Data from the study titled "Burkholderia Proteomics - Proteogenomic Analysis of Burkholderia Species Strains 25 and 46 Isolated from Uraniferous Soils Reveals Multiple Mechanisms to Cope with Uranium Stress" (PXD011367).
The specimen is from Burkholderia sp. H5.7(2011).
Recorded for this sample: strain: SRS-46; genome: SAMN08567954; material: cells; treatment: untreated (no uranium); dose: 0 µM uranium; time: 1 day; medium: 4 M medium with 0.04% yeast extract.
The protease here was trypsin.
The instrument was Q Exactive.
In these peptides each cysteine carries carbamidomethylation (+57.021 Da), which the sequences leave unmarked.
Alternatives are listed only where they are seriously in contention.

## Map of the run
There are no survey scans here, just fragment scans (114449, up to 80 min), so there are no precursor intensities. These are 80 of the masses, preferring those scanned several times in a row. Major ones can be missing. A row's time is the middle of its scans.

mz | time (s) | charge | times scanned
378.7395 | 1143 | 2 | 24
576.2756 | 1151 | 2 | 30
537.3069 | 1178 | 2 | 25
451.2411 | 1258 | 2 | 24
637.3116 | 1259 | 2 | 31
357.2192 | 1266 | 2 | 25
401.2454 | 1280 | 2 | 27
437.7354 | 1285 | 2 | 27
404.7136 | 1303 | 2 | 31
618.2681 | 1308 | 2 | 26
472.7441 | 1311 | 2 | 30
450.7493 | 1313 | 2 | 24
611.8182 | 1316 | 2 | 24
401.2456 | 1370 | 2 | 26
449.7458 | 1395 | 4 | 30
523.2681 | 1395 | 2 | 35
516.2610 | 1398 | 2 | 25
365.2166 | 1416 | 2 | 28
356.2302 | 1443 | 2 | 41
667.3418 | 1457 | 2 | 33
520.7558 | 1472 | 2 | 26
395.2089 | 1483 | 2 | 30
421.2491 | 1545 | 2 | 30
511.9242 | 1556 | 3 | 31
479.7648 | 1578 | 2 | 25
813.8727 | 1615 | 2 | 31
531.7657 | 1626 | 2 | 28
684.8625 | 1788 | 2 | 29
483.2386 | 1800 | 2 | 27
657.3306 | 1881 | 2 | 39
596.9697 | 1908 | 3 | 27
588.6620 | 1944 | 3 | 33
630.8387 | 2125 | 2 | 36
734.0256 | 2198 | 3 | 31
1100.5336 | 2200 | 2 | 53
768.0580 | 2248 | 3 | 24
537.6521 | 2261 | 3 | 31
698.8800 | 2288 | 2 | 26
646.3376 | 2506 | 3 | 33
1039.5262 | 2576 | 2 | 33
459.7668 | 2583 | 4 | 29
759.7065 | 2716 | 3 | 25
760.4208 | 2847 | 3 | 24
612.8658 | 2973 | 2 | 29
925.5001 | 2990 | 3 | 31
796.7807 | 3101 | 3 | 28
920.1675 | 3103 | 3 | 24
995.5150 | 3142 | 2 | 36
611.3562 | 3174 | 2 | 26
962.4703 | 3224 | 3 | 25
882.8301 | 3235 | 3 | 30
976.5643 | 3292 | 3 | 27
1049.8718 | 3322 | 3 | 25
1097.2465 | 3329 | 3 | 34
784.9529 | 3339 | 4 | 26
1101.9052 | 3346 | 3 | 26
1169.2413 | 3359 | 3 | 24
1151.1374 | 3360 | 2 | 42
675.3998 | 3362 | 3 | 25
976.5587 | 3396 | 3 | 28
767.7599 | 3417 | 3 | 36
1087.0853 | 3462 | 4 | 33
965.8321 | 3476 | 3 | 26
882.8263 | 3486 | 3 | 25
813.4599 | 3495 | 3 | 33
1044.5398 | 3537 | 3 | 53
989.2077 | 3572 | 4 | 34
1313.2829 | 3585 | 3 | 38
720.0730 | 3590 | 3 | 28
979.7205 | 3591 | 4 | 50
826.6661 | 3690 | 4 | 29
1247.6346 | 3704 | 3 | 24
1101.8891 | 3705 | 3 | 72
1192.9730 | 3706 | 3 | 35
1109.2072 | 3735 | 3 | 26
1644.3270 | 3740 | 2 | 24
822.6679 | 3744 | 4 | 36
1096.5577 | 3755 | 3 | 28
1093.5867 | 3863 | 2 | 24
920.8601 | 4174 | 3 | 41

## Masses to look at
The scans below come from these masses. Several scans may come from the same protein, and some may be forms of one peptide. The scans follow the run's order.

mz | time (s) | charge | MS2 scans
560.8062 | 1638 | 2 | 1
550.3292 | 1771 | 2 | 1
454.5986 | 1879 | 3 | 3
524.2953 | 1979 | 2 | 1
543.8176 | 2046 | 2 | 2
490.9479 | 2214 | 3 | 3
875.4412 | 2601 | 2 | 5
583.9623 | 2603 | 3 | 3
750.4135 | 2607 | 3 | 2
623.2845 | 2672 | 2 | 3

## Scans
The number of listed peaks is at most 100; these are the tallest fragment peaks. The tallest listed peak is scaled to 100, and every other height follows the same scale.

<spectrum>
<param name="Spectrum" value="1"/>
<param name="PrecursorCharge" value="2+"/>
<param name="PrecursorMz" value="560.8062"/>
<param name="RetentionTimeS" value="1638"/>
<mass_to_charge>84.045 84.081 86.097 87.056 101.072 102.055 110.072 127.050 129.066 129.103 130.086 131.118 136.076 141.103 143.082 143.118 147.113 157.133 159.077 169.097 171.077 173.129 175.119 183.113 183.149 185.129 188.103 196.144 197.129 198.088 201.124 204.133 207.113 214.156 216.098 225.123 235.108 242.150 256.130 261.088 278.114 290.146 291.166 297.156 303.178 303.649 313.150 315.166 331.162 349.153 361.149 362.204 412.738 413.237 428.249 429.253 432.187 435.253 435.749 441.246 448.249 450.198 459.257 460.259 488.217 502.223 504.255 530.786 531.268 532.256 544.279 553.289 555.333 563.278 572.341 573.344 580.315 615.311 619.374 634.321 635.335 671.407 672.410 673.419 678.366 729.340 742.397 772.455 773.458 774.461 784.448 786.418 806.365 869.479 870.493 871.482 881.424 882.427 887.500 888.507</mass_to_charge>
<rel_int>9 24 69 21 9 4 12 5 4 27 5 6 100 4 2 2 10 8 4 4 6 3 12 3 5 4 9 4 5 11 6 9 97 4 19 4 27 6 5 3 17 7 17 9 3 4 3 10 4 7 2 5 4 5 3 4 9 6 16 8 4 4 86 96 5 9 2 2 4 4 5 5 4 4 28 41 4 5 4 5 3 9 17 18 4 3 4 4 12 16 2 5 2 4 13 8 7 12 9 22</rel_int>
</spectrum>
Peptide matches:
* AYNTVIPASGK: 99%
From: Transcription termination factor Rho (rho, A0A081V4G5, Burkholderia cepacia)
Fragment annotation:
136.08 → immonium Y
207.11 → a2
459.26 → y5
86.10 → immonium L/I
572.34 → y6
235.11 → b2
129.10 → y1-H2O
84.08 → immonium K-NH3
87.06 → immonium N
216.10 → NT internal
278.11 → YN internal
291.17 → y3
198.09 → NT-H2O internal
147.11 → y1
315.17 → NTV internal
188.10 → NT-CO internal
432.19 → b4-H2O
297.16 → NTV-H2O internal
671.41 → y7
204.13 → y2
441.25 → y5-H2O
349.15 → b3
201.12 → TV internal
256.13 → PAS internal
130.09 → y1-NH3
362.20 → y4
869.48 → y9-NH3
169.10 → PA internal
450.20 → b4
772.46 → y8
159.08 → AS internal
141.10 → PA-CO internal
428.25 → NTVI internal
183.11 → TV-H2O internal
313.15 → PASG internal
173.13 → TV-CO internal

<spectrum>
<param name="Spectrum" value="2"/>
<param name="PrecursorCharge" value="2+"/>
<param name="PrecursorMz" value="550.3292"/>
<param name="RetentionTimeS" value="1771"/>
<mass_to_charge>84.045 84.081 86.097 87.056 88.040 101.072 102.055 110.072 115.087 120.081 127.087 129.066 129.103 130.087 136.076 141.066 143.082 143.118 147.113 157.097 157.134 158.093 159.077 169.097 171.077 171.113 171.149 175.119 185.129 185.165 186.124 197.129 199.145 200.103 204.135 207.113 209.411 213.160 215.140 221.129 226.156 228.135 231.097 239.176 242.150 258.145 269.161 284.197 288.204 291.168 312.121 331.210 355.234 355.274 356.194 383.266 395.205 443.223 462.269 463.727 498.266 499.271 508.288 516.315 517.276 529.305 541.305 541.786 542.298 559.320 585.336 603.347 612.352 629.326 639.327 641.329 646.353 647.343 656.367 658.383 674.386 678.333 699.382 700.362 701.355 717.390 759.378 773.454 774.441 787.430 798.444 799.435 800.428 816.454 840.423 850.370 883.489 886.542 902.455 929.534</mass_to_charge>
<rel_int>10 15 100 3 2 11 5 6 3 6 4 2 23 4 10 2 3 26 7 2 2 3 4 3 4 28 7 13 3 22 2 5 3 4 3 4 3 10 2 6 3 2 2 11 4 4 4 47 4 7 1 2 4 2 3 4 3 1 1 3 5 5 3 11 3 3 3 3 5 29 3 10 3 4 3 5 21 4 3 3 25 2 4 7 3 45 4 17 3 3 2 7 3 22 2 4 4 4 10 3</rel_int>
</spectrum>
Peptide matches:
* GLLVASPK(+43.01)SGK: 90%
From: Transcription termination factor Rho (rho, A0A081V4G5, Burkholderia cepacia)
Fragment annotation:
86.10 → immonium L/I
284.20 → b3
717.39 → y7
559.32 → y5
171.11 → b2
143.12 → a2
129.10 → y1-H2O
816.45 → y8
185.17 → LV-CO internal
646.35 → y6
84.08 → immonium K-NH3
213.16 → LV internal
700.36 → y7-NH3
799.44 → y8-NH3
291.17 → y3
147.11 → y1
542.30 → y5-NH3
130.09 → y1-NH3
699.38 → y7-H2O
269.16 → PK(+43.01) internal
258.15 → VAS internal
629.33 → y6-NH3
383.27 → b4
159.08 → AS internal
356.19 → SPK(+43.01) internal
541.31 → y5-H2O
204.14 → y2
355.27 → a4
141.07 → AS-H2O internal
186.12 → y2-H2O
798.44 → y8-H2O
443.22 → SPK(+43.01)S internal
462.27 → y4

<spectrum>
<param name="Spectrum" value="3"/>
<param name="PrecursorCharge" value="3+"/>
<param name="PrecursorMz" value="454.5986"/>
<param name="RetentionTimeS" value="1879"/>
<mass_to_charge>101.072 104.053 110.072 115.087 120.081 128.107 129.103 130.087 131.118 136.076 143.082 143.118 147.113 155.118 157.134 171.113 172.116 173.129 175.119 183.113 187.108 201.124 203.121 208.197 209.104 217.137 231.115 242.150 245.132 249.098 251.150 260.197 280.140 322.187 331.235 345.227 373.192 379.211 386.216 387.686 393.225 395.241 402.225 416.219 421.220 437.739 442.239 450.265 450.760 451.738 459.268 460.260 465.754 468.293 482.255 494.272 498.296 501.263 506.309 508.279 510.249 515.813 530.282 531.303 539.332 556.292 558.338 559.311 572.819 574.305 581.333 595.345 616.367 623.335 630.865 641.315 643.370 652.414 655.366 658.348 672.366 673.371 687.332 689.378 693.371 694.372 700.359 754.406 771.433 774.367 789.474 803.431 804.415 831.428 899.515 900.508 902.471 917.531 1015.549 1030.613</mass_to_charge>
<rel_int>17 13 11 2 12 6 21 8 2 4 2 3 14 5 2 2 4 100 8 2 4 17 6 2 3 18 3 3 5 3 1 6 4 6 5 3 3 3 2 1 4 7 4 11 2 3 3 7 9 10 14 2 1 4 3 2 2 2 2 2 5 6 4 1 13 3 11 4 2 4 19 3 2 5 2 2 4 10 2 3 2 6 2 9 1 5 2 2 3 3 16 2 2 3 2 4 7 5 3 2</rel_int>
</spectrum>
Peptide matches:
* TVMLQHIAHAIK: 99%
From: Transcription termination factor Rho (rho, A0A081V4G5, Burkholderia cepacia)
Fragment annotation:
173.13 → a2
129.10 → y1-H2O
581.33 → y10^2
217.14 → ML-CO internal
101.07 → immonium Q
201.12 → b2
789.47 → y7
147.11 → y1
459.27 → y8^2
104.05 → immonium M
539.33 → y5
110.07 → immonium H
652.41 → y6
450.76 → y8-NH3^2
130.09 → y1-NH3
395.24 → y7^2
260.20 → y2
322.19 → HIA internal
203.12 → VM-CO internal
515.81 → y9^2
331.24 → y3
510.25 → MLQH internal
245.13 → ML internal
917.53 → y8
468.29 → y4
393.23 → IAHA internal
900.51 → y8-NH3
280.14 → AHA internal
231.12 → VM internal
373.19 → MLQ internal
209.10 → AH internal
242.15 → LQ internal
379.21 → LQH internal
630.87 → y11^2
1030.61 → y9
183.11 → b2-H2O
572.82 → y10-NH3^2
251.15 → HI internal
Probable second peptide in the scan: VKGGMTVMVNGIR (3+, m/z 454.59): y1 175.12, y3 345.23, y5 558.34, b6 574.31, b7 673.37, y6 689.38, b8 804.42

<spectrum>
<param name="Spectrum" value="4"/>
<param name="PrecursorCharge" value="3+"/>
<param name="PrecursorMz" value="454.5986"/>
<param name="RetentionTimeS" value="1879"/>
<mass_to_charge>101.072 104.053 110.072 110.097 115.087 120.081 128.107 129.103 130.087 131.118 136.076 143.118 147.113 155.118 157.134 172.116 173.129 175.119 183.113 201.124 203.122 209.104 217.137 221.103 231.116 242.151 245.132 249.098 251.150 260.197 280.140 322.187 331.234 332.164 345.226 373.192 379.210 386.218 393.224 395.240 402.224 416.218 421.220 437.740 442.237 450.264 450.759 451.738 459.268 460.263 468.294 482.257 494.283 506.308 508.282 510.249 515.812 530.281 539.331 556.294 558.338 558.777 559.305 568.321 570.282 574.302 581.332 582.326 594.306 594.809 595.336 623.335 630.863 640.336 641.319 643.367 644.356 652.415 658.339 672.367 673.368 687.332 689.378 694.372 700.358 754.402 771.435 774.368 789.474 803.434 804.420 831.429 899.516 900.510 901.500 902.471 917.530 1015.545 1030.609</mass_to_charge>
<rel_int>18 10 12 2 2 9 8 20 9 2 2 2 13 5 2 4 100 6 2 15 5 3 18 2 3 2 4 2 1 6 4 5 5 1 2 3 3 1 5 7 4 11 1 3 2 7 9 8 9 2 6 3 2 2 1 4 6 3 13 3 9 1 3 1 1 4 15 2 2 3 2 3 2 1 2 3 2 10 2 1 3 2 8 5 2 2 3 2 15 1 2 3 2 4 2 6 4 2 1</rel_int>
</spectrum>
Same precursor as scan 3 and at about the same time. The peaks in common include that scan's y7, y7^2, y8, y8^2, y9, y9^2, y10^2 and y11^2.
Peptide matches:
* TVMLQHIAHAIK: 99%
From: Transcription termination factor Rho (rho, A0A081V4G5, Burkholderia cepacia)
Fragment annotation:
173.13 → a2
129.10 → y1-H2O
217.14 → ML-CO internal
101.07 → immonium Q
201.12 → b2
789.47 → y7
581.33 → y10^2
147.11 → y1
539.33 → y5
110.07 → immonium H
104.05 → immonium M
652.42 → y6
450.76 → y8-NH3^2
459.27 → y8^2
130.09 → y1-NH3
395.24 → y7^2
515.81 → y9^2
468.29 → y4
260.20 → y2
393.22 → IAHA internal
322.19 → HIA internal
331.23 → y3
203.12 → VM-CO internal
510.25 → MLQH internal
917.53 → y8
900.51 → y8-NH3
245.13 → ML internal
280.14 → AHA internal
209.10 → AH internal
373.19 → MLQ internal
231.12 → VM internal
379.21 → LQH internal
242.15 → LQ internal
630.86 → y11^2
183.11 → b2-H2O
251.15 → HI internal
1030.61 → y9
332.16 → b3
Probable second peptide in the scan: VKGGMTVMVNGIR (3+, m/z 454.59): y1 175.12, y3 345.23, y5 558.34, b6 574.30, b7 673.37, y6 689.38

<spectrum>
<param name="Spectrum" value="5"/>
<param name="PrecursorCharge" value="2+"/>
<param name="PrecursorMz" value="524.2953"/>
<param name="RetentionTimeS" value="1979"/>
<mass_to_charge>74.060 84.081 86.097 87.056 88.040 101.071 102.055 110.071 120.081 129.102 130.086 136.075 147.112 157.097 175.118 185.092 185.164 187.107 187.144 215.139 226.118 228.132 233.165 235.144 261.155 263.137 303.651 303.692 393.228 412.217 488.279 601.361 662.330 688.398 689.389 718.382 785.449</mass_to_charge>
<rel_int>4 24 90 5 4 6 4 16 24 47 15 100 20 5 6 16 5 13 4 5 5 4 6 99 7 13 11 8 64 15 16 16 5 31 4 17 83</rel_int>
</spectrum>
Peptide matches:
* VYPSINLNK: 99%
From: Transcription termination factor Rho (rho, A0A081V4G5, Burkholderia cepacia)
Fragment annotation:
136.08 → immonium Y
235.14 → a2
86.10 → immonium L/I
785.45 → y7
393.23 → y7^2
129.10 → y1-H2O
688.40 → y6
84.08 → immonium K-NH3
147.11 → y1
185.09 → PS internal
488.28 → y4
601.36 → y5
412.22 → PSIN internal
130.09 → y1-NH3
263.14 → b2
261.16 → y2
157.10 → PS-CO internal
87.06 → immonium N
228.13 → IN internal

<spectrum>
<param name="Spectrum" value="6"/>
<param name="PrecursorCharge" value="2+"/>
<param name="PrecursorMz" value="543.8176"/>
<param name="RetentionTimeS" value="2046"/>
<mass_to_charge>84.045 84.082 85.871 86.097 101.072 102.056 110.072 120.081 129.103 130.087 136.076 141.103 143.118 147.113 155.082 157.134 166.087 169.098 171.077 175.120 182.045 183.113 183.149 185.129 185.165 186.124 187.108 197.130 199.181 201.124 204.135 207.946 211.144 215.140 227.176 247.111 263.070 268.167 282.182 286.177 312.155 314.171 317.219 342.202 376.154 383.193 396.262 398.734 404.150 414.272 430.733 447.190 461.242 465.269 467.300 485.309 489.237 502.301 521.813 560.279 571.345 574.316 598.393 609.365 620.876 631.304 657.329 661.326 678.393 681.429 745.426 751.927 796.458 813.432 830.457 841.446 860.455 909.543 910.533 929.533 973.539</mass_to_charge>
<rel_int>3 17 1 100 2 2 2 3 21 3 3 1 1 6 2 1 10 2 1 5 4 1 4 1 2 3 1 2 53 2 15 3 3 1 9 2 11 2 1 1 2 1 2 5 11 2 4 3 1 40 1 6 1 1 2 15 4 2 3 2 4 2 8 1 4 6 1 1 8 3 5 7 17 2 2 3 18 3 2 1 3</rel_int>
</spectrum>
Peptide matches:
* IIDM(+15.99)IAPIGK: 99%
From: Transcription termination factor Rho (rho, A0A081V4G5, Burkholderia cepacia)
Fragment annotation:
86.10 → immonium L/I
199.18 → a2
414.27 → y4
129.10 → y1-H2O
860.46 → y8
796.46 → y8-CH4SO
84.08 → immonium K-NH3
204.14 → y2
485.31 → y5
263.07 → DM(+15.99) internal
376.15 → IDM(+15.99) internal
227.18 → b2
598.39 → y6
447.19 → DM(+15.99)IA internal
147.11 → y1
745.43 → y7
342.20 → b3
183.15 → PI-CO internal
396.26 → y4-H2O
489.24 → b4
398.73 → y8-CH4SO^2
186.12 → y2-H2O
973.54 → y9
130.09 → y1-NH3
909.54 → y9-CH4SO
211.14 → PI internal
681.43 → y7-CH4SO
268.17 → PIG internal
317.22 → y3
169.10 → AP internal
461.24 → a4
187.11 → y2-NH3
609.37 → b6-CH4SO
185.13 → IA internal
430.73 → y8^2
282.18 → IAP internal
141.10 → AP-CO internal
157.13 → IA-CO internal

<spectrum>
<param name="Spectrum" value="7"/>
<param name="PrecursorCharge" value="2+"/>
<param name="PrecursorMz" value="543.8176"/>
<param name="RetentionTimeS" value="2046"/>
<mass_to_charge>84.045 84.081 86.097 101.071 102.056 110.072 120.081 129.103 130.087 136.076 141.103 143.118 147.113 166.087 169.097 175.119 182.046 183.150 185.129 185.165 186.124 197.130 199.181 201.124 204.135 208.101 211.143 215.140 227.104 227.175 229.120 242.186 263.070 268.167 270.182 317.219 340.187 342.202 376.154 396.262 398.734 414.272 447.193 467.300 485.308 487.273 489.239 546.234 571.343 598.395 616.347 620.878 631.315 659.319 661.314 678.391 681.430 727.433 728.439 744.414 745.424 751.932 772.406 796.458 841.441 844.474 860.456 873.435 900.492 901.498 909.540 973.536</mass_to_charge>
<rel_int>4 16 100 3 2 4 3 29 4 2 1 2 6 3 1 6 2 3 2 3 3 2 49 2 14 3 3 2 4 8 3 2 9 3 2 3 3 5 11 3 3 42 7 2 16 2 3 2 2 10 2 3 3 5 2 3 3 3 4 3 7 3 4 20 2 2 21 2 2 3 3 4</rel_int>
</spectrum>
Same precursor as scan 6 and at about the same time. Shared peaks include scan 6's y2, y3, y4, y5, y6, y7, y8 and y9.
Peptide matches:
* IIDM(+15.99)IAPIGK: 99%
From: Transcription termination factor Rho (rho, A0A081V4G5, Burkholderia cepacia)
Fragment annotation:
86.10 → immonium L/I
199.18 → a2
414.27 → y4
129.10 → y1-H2O
860.46 → y8
796.46 → y8-CH4SO
485.31 → y5
84.08 → immonium K-NH3
204.14 → y2
376.15 → IDM(+15.99) internal
598.40 → y6
263.07 → DM(+15.99) internal
227.18 → b2
745.42 → y7
447.19 → DM(+15.99)IA internal
147.11 → y1
342.20 → b3
973.54 → y9
130.09 → y1-NH3
183.15 → PI-CO internal
186.12 → y2-H2O
211.14 → PI internal
396.26 → y4-H2O
489.24 → b4
681.43 → y7-CH4SO
229.12 → ID internal
317.22 → y3
909.54 → y9-CH4SO
268.17 → PIG internal
185.13 → IA internal
201.12 → ID-CO internal
487.27 → y9^2
141.10 → AP-CO internal
169.10 → AP internal

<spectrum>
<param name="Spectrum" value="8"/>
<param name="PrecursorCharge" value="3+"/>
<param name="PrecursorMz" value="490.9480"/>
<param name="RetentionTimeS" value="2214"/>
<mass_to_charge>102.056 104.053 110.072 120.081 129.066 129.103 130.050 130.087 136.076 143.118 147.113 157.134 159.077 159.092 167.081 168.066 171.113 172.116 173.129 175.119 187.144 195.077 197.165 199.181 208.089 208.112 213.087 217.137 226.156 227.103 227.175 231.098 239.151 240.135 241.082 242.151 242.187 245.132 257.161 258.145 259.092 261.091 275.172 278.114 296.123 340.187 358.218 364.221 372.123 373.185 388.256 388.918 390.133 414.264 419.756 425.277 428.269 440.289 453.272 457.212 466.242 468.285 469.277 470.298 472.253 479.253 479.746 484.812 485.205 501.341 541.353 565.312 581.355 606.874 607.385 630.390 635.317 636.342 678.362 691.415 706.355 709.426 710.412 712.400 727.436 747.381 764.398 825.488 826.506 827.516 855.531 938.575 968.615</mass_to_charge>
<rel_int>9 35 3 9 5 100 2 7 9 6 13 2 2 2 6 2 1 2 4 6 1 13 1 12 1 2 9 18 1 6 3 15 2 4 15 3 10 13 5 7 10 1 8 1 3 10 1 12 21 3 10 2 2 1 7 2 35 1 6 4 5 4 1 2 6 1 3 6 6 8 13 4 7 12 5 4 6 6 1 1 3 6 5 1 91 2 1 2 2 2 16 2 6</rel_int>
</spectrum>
Peptide matches:
* EEMLIKPEILQK: 99%
From: Transcription termination factor Rho (rho, A0A081V4G5, Burkholderia cepacia)
Fragment annotation:
129.10 → y1-H2O
727.44 → y6
428.27 → y7^2
104.05 → immonium M
372.12 → b3-H2O
217.14 → ML-CO internal
855.53 → y7
231.10 → a2
241.08 → b2-H2O
541.35 → y9^2
245.13 → ML internal
147.11 → y1
364.22 → y6^2
606.87 → y10^2
199.18 → LI-CO internal
259.09 → b2
388.26 → y3
340.19 → PEI internal
242.19 → IK internal
102.06 → a1
501.34 → y4
275.17 → y2
130.09 → y1-NH3
258.15 → y2-NH3
419.76 → y7-NH3^2
484.81 → y8^2
227.10 → PE internal
968.62 → y8
709.43 → y6-H2O
453.27 → PEIL internal
485.21 → b4-H2O
257.16 → y2-H2O
710.41 → y6-NH3
468.29 → IKPE internal
630.39 → y5
242.15 → LQ internal
227.18 → LI internal
390.13 → b3
226.16 → KP internal
261.09 → EM internal
358.22 → MLI internal

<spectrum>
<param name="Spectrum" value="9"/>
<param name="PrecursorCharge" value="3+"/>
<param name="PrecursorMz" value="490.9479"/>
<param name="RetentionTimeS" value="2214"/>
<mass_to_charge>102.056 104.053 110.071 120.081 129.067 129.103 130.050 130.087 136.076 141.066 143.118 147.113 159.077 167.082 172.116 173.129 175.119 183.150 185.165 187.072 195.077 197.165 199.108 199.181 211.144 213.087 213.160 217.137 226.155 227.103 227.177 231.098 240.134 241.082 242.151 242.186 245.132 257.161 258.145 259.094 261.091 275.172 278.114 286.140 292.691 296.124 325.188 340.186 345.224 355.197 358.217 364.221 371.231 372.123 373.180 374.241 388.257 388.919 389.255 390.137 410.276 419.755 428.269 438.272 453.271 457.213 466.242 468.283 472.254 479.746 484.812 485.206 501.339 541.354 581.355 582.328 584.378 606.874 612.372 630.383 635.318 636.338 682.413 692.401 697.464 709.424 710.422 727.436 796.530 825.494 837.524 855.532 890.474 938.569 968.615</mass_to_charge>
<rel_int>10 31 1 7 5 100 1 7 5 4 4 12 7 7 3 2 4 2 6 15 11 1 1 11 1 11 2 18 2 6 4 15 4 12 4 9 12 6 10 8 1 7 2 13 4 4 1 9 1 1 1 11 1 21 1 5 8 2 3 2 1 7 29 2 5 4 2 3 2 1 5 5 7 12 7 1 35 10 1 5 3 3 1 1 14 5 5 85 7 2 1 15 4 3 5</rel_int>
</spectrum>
The same precursor as scan 8 and at about the same time. Recurring here: that scan's y6, y6^2, y7, y7^2, y8, y8^2, y9^2 and y10^2.
Peptide matches:
* EEMLIKPEILQK: 99%
From: Transcription termination factor Rho (rho, A0A081V4G5, Burkholderia cepacia)
Fragment annotation:
129.10 → y1-H2O
727.44 → y6
104.05 → immonium M
428.27 → y7^2
372.12 → b3-H2O
217.14 → ML-CO internal
231.10 → a2
855.53 → y7
541.35 → y9^2
241.08 → b2-H2O
147.11 → y1
245.13 → ML internal
199.18 → LI-CO internal
364.22 → y6^2
606.87 → y10^2
258.15 → y2-NH3
102.06 → a1
242.19 → IK internal
340.19 → PEI internal
388.26 → y3
259.09 → b2
130.09 → y1-NH3
419.76 → y7-NH3^2
501.34 → y4
275.17 → y2
257.16 → y2-H2O
227.10 → PE internal
968.62 → y8
484.81 → y8^2
630.38 → y5
453.27 → PEIL internal
485.21 → b4-H2O
709.42 → y6-H2O
242.15 → LQ internal
227.18 → LI internal
468.28 → IKPE internal
390.14 → b3
226.16 → KP internal
612.37 → y5-H2O
199.11 → PE-CO internal
371.23 → y3-NH3
358.22 → MLI internal
261.09 → EM internal
355.20 → KPE internal
837.52 → y7-H2O

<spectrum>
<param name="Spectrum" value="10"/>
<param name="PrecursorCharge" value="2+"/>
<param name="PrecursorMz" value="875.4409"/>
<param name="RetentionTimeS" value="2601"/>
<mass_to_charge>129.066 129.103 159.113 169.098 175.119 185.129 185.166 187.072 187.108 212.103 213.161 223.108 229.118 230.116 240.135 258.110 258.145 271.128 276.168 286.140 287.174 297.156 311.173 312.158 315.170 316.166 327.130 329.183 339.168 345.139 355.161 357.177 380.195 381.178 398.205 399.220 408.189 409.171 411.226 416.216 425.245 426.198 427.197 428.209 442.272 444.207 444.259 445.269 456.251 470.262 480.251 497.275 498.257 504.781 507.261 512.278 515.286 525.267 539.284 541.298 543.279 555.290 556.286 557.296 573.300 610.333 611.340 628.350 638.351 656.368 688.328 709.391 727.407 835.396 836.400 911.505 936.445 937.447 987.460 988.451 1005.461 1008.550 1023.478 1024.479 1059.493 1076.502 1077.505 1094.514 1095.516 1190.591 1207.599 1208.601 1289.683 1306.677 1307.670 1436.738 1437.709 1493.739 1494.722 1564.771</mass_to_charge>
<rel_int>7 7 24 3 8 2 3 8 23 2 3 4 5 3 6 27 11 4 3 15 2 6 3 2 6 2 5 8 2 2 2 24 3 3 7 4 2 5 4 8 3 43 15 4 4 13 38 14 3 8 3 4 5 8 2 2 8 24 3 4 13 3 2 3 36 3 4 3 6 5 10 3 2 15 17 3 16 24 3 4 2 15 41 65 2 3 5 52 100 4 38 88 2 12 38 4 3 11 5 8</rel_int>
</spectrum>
Peptide matches:
* SVAGEVIASTFDEPATR: 99%
From: Transcription termination factor Rho (rho, A0A081V4G5, Burkholderia cepacia)
Fragment annotation:
1094.51 → y10
426.20 → b5-H2O
1023.48 → y9
444.26 → y4
1207.60 → y11
573.30 → y5
258.11 → AGE internal
159.11 → a2
357.18 → VAGE internal
525.27 → b6-H2O
187.11 → b2
936.45 → y8
835.40 → y7
286.14 → GEV internal
543.28 → b6
444.21 → b5
1306.68 → y12
258.15 → b3
688.33 → y6
175.12 → y1
187.07 → GE internal
515.29 → a6
416.22 → a5
129.07 → AG internal
315.17 → b4
240.14 → b3-H2O
638.35 → b7-H2O
297.16 → b4-H2O
229.12 → EV internal
656.37 → b7
555.29 → y5-H2O
1076.50 → y10-H2O
276.17 → y2
709.39 → b8-H2O
213.16 → VI internal
185.17 → VI-CO internal
169.10 → b2-H2O
1005.46 → y9-H2O
185.13 → IA internal
287.17 → a4
727.41 → b8

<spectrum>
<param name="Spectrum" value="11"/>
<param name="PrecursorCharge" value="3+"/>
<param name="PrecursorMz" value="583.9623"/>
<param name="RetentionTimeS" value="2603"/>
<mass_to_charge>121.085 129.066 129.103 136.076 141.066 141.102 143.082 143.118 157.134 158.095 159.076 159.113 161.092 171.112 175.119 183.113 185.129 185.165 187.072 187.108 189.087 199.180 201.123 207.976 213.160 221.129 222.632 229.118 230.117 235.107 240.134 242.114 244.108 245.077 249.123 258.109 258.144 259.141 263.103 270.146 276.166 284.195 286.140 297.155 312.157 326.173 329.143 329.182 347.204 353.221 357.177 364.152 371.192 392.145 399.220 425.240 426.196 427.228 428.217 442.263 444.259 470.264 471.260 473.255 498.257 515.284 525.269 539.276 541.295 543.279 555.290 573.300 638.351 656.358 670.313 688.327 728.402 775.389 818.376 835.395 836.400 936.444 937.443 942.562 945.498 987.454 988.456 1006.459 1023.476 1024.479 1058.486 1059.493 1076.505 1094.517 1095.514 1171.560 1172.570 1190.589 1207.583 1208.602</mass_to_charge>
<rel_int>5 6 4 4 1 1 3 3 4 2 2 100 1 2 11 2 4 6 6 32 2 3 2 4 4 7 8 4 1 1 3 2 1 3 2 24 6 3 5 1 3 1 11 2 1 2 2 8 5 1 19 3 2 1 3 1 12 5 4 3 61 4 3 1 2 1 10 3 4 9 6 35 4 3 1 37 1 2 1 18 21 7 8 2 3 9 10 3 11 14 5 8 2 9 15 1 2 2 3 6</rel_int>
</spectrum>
The same neutral mass as scan 10, in a different charge state and at about the same time. Shared peaks include that scan's y2, y4, y5, y6, y7, y8, y9 and y10.
Peptide matches:
* SVAGEVIASTFDEPATR: 99%
From: Transcription termination factor Rho (rho, A0A081V4G5, Burkholderia cepacia)
Fragment annotation:
159.11 → a2
444.26 → y4
688.33 → y6
573.30 → y5
187.11 → b2
258.11 → AGE internal
357.18 → VAGE internal
835.40 → y7
1024.48 → y9 M+1
426.20 → b5-H2O
286.14 → GEV internal
1023.48 → y9
175.12 → y1
525.27 → b6-H2O
1094.52 → y10
543.28 → b6
222.63 → y4^2
221.13 → TF-CO internal
936.44 → y8
129.07 → AG internal
258.14 → b3
555.29 → y5-H2O
187.07 → GE internal
185.17 → VI-CO internal
427.23 → y4-NH3
263.10 → FD internal
347.20 → y3
213.16 → VI internal
638.35 → b7-H2O
229.12 → EV internal
157.13 → IA-CO internal
185.13 → IA internal
245.08 → DE internal
276.17 → y2
656.36 → b7
240.13 → b3-H2O
143.12 → VA-CO internal
259.14 → y2-NH3
364.15 → TFD internal
189.09 → ST internal
201.12 → EV-CO internal
158.10 → y1-NH3
249.12 → TF internal
1076.51 → y10-H2O
159.08 → AS internal
171.11 → VA internal
297.16 → b4-H2O
161.09 → ST-CO internal
818.38 → y7-NH3
235.11 → FD-CO internal
670.31 → y6-H2O
515.28 → a6
141.07 → AS-H2O internal
284.20 → VIA internal
392.15 → FDE internal
270.15 → PAT internal

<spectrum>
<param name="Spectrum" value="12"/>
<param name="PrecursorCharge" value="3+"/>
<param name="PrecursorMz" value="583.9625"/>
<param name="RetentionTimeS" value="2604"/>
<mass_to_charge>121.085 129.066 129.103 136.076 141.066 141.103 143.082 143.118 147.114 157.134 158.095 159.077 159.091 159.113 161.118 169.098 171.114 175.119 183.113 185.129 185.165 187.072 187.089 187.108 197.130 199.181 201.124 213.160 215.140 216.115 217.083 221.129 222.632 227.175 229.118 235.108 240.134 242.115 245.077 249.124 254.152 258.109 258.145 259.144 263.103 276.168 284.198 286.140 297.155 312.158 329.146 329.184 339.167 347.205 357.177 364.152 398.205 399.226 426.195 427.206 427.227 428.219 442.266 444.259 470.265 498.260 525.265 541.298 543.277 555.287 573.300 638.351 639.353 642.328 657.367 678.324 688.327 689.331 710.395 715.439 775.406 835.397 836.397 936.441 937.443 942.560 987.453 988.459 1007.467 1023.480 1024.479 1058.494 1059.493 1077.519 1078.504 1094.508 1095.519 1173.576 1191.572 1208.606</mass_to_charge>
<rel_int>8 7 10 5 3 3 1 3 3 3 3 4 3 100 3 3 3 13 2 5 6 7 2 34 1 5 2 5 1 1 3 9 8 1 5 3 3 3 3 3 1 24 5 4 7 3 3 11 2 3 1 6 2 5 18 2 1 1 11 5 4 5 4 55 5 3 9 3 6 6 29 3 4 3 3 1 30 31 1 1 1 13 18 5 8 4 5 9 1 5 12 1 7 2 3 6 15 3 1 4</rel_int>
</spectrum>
The same precursor as scan 11 and at about the same time. Recurring here: that scan's y4, y4^2, y5, y6, y7, y8, y9 and y10.
Peptide matches:
* SVAGEVIASTFDEPATR: 99%
From: Transcription termination factor Rho (rho, A0A081V4G5, Burkholderia cepacia)
Fragment annotation:
159.11 → a2
444.26 → y4
187.11 → b2
688.33 → y6
573.30 → y5
258.11 → AGE internal
357.18 → VAGE internal
835.40 → y7
175.12 → y1
286.14 → GEV internal
426.20 → b5-H2O
525.27 → b6-H2O
221.13 → TF-CO internal
222.63 → y4^2
187.07 → GE internal
129.07 → AG internal
263.10 → FD internal
1094.51 → y10
543.28 → b6
555.29 → y5-H2O
185.17 → VI-CO internal
229.12 → EV internal
347.21 → y3
213.16 → VI internal
258.15 → b3
1023.48 → y9
936.44 → y8
185.13 → IA internal
427.23 → y4-NH3
159.08 → AS internal
217.08 → DE-CO internal
157.13 → IA-CO internal
638.35 → b7-H2O
276.17 → y2
245.08 → DE internal
169.10 → b2-H2O
249.12 → TF internal
235.11 → FD-CO internal
158.10 → y1-NH3
284.20 → VIA internal
141.07 → AS-H2O internal
171.11 → VA internal
143.12 → VA-CO internal
240.13 → b3-H2O
201.12 → EV-CO internal
297.16 → b4-H2O
364.15 → TFD internal
399.23 → GEVI internal

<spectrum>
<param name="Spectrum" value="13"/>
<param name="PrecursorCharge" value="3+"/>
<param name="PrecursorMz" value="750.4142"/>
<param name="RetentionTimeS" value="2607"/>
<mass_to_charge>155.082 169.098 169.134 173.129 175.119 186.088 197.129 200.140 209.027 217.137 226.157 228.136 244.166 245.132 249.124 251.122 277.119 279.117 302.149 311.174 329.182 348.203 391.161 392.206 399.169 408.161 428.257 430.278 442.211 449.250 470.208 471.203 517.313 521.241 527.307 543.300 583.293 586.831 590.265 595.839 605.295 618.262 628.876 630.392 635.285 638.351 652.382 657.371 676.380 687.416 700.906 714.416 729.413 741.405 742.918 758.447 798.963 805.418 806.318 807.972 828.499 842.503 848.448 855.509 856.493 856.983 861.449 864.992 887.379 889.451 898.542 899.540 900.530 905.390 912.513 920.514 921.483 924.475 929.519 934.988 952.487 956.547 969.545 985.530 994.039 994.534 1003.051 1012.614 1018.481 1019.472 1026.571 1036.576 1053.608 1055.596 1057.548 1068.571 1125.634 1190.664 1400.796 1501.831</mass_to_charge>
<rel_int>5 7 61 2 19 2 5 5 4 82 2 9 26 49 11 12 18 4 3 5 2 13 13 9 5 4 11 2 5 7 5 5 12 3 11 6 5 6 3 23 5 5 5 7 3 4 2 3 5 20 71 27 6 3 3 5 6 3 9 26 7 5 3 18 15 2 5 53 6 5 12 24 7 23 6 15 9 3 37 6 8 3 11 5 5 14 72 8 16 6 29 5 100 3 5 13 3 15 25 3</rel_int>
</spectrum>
Peptide matches:
* IMFENLTPLHPNKPLSLER: 99%
From: Transcription termination factor Rho (rho, A0A081V4G5, Burkholderia cepacia)
Fragment annotation:
1053.61 → y9
217.14 → a2
1003.05 → y17^2
700.91 → y12^2
864.99 → y15^2
245.13 → b2
929.52 → y16^2
714.42 → y6
807.97 → y14^2
1400.80 → y12
595.84 → y10^2
175.12 → y1
277.12 → FE internal
920.51 → y16-H2O^2
1190.66 → y10
994.53 → y17-NH3^2
348.20 → PLH internal
391.16 → FEN internal
1068.57 → y18^2
251.12 → MF-CO internal
249.12 → FE-CO internal
527.31 → y9^2
392.21 → b3
228.14 → NL internal
449.25 → TPLH internal
586.83 → y10-H2O^2
798.96 → y14-H2O^2
311.17 → NLT-H2O internal
618.26 → b5-NH3
200.14 → NL-CO internal
842.50 → y7
1036.58 → y9-NH3
994.04 → y17-H2O^2
408.16 → MFE internal
279.12 → MF internal
956.55 → y8
635.29 → b5
742.92 → y13-NH3^2
521.24 → b4
329.18 → NLT internal
226.16 → KP internal
652.38 → y11^2

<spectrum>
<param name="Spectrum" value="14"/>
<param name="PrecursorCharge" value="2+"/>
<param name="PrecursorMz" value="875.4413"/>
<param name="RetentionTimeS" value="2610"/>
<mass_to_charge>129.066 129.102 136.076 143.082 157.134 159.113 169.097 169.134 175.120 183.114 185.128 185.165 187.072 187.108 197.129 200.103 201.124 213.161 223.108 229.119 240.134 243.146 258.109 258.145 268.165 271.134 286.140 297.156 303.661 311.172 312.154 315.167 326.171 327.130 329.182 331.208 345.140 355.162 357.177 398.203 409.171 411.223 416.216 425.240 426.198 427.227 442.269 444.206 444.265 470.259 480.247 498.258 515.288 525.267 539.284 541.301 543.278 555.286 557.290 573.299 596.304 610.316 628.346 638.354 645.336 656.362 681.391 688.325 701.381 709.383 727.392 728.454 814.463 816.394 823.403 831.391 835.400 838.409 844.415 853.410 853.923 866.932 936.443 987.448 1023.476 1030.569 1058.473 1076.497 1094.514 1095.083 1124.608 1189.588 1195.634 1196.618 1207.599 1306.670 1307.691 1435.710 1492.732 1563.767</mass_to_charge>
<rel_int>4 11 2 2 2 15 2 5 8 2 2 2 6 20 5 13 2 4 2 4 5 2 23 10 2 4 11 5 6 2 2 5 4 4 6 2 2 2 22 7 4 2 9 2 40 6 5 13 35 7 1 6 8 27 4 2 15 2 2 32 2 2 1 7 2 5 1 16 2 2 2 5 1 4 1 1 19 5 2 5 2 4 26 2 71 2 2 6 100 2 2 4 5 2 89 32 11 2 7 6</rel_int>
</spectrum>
Same precursor as scan 10 and at about the same time. The peaks in common include that scan's y5, y6, y7, y8, y9, y10, y11 and y12.
Peptide matches:
* SVAGEVIASTFDEPATR: 99%
From: Transcription termination factor Rho (rho, A0A081V4G5, Burkholderia cepacia)
Fragment annotation:
1094.51 → y10
1207.60 → y11
1023.48 → y9
426.20 → b5-H2O
573.30 → y5
1306.67 → y12
525.27 → b6-H2O
936.44 → y8
258.11 → AGE internal
357.18 → VAGE internal
187.11 → b2
835.40 → y7
688.33 → y6
543.28 → b6
159.11 → a2
444.21 → b5
286.14 → GEV internal
258.15 → b3
416.22 → a5
175.12 → y1
1492.73 → y14
638.35 → b7-H2O
427.23 → y4-NH3
187.07 → GE internal
1076.50 → y10-H2O
1563.77 → y15
297.16 → b4-H2O
315.17 → b4
656.36 → b7
240.13 → b3-H2O
1189.59 → y11-H2O
229.12 → EV internal
866.93 → parent-NH3^2
129.07 → AG internal
213.16 → VI internal
169.10 → b2-H2O
185.17 → VI-CO internal
709.38 → b8-H2O
1435.71 → y13
185.13 → IA internal
555.29 → y5-H2O
201.12 → EV-CO internal
157.13 → IA-CO internal
823.40 → y16-NH3^2

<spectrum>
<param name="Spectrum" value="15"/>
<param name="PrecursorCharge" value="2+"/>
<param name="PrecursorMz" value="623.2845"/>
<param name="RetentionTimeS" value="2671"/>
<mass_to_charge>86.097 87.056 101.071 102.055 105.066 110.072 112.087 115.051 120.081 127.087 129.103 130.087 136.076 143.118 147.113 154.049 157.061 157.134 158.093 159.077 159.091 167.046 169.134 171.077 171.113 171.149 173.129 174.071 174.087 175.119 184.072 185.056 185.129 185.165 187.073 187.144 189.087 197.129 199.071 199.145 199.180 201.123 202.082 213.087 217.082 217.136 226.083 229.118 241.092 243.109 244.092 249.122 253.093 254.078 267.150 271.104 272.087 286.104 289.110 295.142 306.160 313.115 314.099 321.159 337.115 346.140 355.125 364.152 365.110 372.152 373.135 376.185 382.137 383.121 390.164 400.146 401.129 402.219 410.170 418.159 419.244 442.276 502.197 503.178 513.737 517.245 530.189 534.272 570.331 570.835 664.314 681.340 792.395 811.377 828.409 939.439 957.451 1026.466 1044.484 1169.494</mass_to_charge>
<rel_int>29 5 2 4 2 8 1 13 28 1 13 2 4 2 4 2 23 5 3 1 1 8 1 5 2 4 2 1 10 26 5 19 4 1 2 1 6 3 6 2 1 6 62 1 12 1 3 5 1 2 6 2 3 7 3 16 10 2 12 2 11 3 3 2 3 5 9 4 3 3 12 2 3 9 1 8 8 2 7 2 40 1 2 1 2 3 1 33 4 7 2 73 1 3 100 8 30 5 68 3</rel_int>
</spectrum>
Peptide matches:
* SNSEFFDLMR: 99%
From: Transcription termination factor Rho (rho, A0A081V4G5, Burkholderia cepacia)
Fragment annotation:
828.41 → y6
681.34 → y5
1044.48 → y8
202.08 → b2
419.24 → y3
534.27 → y4
957.45 → y7
86.10 → immonium L/I
120.08 → immonium F
175.12 → y1
185.06 → b2-NH3
271.10 → b3-H2O
217.08 → SE internal
306.16 → y2
272.09 → b3-NH3
174.09 → a2
401.13 → b4-NH3
939.44 → y7-H2O
400.15 → b4-H2O
410.17 → FFD internal
189.09 → SE-CO internal
199.07 → SE-H2O internal
201.12 → DL-CO internal
346.14 → SEF-H2O internal
184.07 → b2-H2O
1026.47 → y8-H2O
229.12 → DL internal
87.06 → immonium N
102.06 → immonium E
364.15 → SEF internal
267.15 → FF-CO internal
158.09 → y1-NH3
517.25 → y4-NH3
811.38 → y6-NH3
664.31 → y5-NH3
376.19 → FDL internal
402.22 → y3-NH3
513.74 → y8-H2O^2
418.16 → b4
295.14 → FF internal
390.16 → a4
112.09 → immonium R-NH3

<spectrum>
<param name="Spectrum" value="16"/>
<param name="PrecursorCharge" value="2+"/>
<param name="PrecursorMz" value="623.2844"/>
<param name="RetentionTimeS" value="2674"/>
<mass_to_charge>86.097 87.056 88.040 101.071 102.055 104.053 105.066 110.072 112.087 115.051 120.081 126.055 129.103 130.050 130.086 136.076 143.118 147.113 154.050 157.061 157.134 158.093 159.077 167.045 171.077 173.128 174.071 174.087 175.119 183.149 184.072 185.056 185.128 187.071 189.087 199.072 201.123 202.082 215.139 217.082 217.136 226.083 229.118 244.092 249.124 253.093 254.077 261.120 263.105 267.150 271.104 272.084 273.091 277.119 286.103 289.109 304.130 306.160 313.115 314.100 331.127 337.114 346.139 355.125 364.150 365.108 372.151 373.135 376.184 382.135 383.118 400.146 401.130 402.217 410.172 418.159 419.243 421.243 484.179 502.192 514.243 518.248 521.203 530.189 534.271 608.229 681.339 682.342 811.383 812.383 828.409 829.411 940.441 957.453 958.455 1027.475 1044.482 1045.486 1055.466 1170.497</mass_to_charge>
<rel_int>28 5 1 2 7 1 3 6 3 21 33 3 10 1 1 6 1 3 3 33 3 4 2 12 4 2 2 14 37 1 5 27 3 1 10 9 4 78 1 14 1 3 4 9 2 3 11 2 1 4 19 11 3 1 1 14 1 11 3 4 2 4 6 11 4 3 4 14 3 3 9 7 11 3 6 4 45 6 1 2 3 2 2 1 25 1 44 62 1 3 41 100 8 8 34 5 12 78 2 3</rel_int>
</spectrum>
Same precursor as scan 15 and at about the same time. Shared peaks include scan 15's y1, y2, y3, y4, y5, y6, y7 and y8.
Peptide matches:
* SNSEFFDLMR: 99%
From: Transcription termination factor Rho (rho, A0A081V4G5, Burkholderia cepacia)
Fragment annotation:
202.08 → b2
419.24 → y3
681.34 → y5
828.41 → y6
175.12 → y1
120.08 → immonium F
86.10 → immonium L/I
185.06 → b2-NH3
534.27 → y4
271.10 → b3-H2O
174.09 → a2
217.08 → SE internal
1044.48 → y8
306.16 → y2
401.13 → b4-NH3
189.09 → SE-CO internal
199.07 → SE-H2O internal
957.45 → y7
400.15 → b4-H2O
102.06 → immonium E
410.17 → FFD internal
346.14 → SEF-H2O internal
87.06 → immonium N
184.07 → b2-H2O
229.12 → DL internal
364.15 → SEF internal
201.12 → DL-CO internal
158.09 → y1-NH3
418.16 → b4
112.09 → immonium R-NH3
376.18 → FDL internal
313.12 → NSE-H2O internal
402.22 → y3-NH3
261.12 → a3
249.12 → EF-CO internal
331.13 → NSE internal
811.38 → y6-NH3
277.12 → EF internal
104.05 → immonium M
88.04 → immonium D
263.11 → FD internal

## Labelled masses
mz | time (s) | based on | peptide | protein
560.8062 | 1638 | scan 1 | AYNTVIPASGK | rho
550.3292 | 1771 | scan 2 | GLLVASPK(+43.01)SGK | rho
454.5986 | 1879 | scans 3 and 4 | TVMLQHIAHAIK | rho
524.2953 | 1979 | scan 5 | VYPSINLNK | rho
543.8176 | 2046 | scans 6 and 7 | IIDM(+15.99)IAPIGK | rho
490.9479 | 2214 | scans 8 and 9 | EEMLIKPEILQK | rho
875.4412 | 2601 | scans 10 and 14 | SVAGEVIASTFDEPATR | rho
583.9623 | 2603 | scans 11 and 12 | SVAGEVIASTFDEPATR | rho
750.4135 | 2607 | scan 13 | IMFENLTPLHPNKPLSLER | rho
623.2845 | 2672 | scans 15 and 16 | SNSEFFDLMR | rho

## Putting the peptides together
- Scans 1, 2, 3, 4, 5, 6, 7, 8, 9, 10, 11, 12, 13, 14, 15 and 16: 9 peptides of Transcription termination factor Rho (rho, A0A081V4G5, Burkholderia cepacia). These scans cover residues 131-149, 161-170, 174-196, 222-238, 273-283, 354-362, 368-379 and 408-417 of its 420 residues.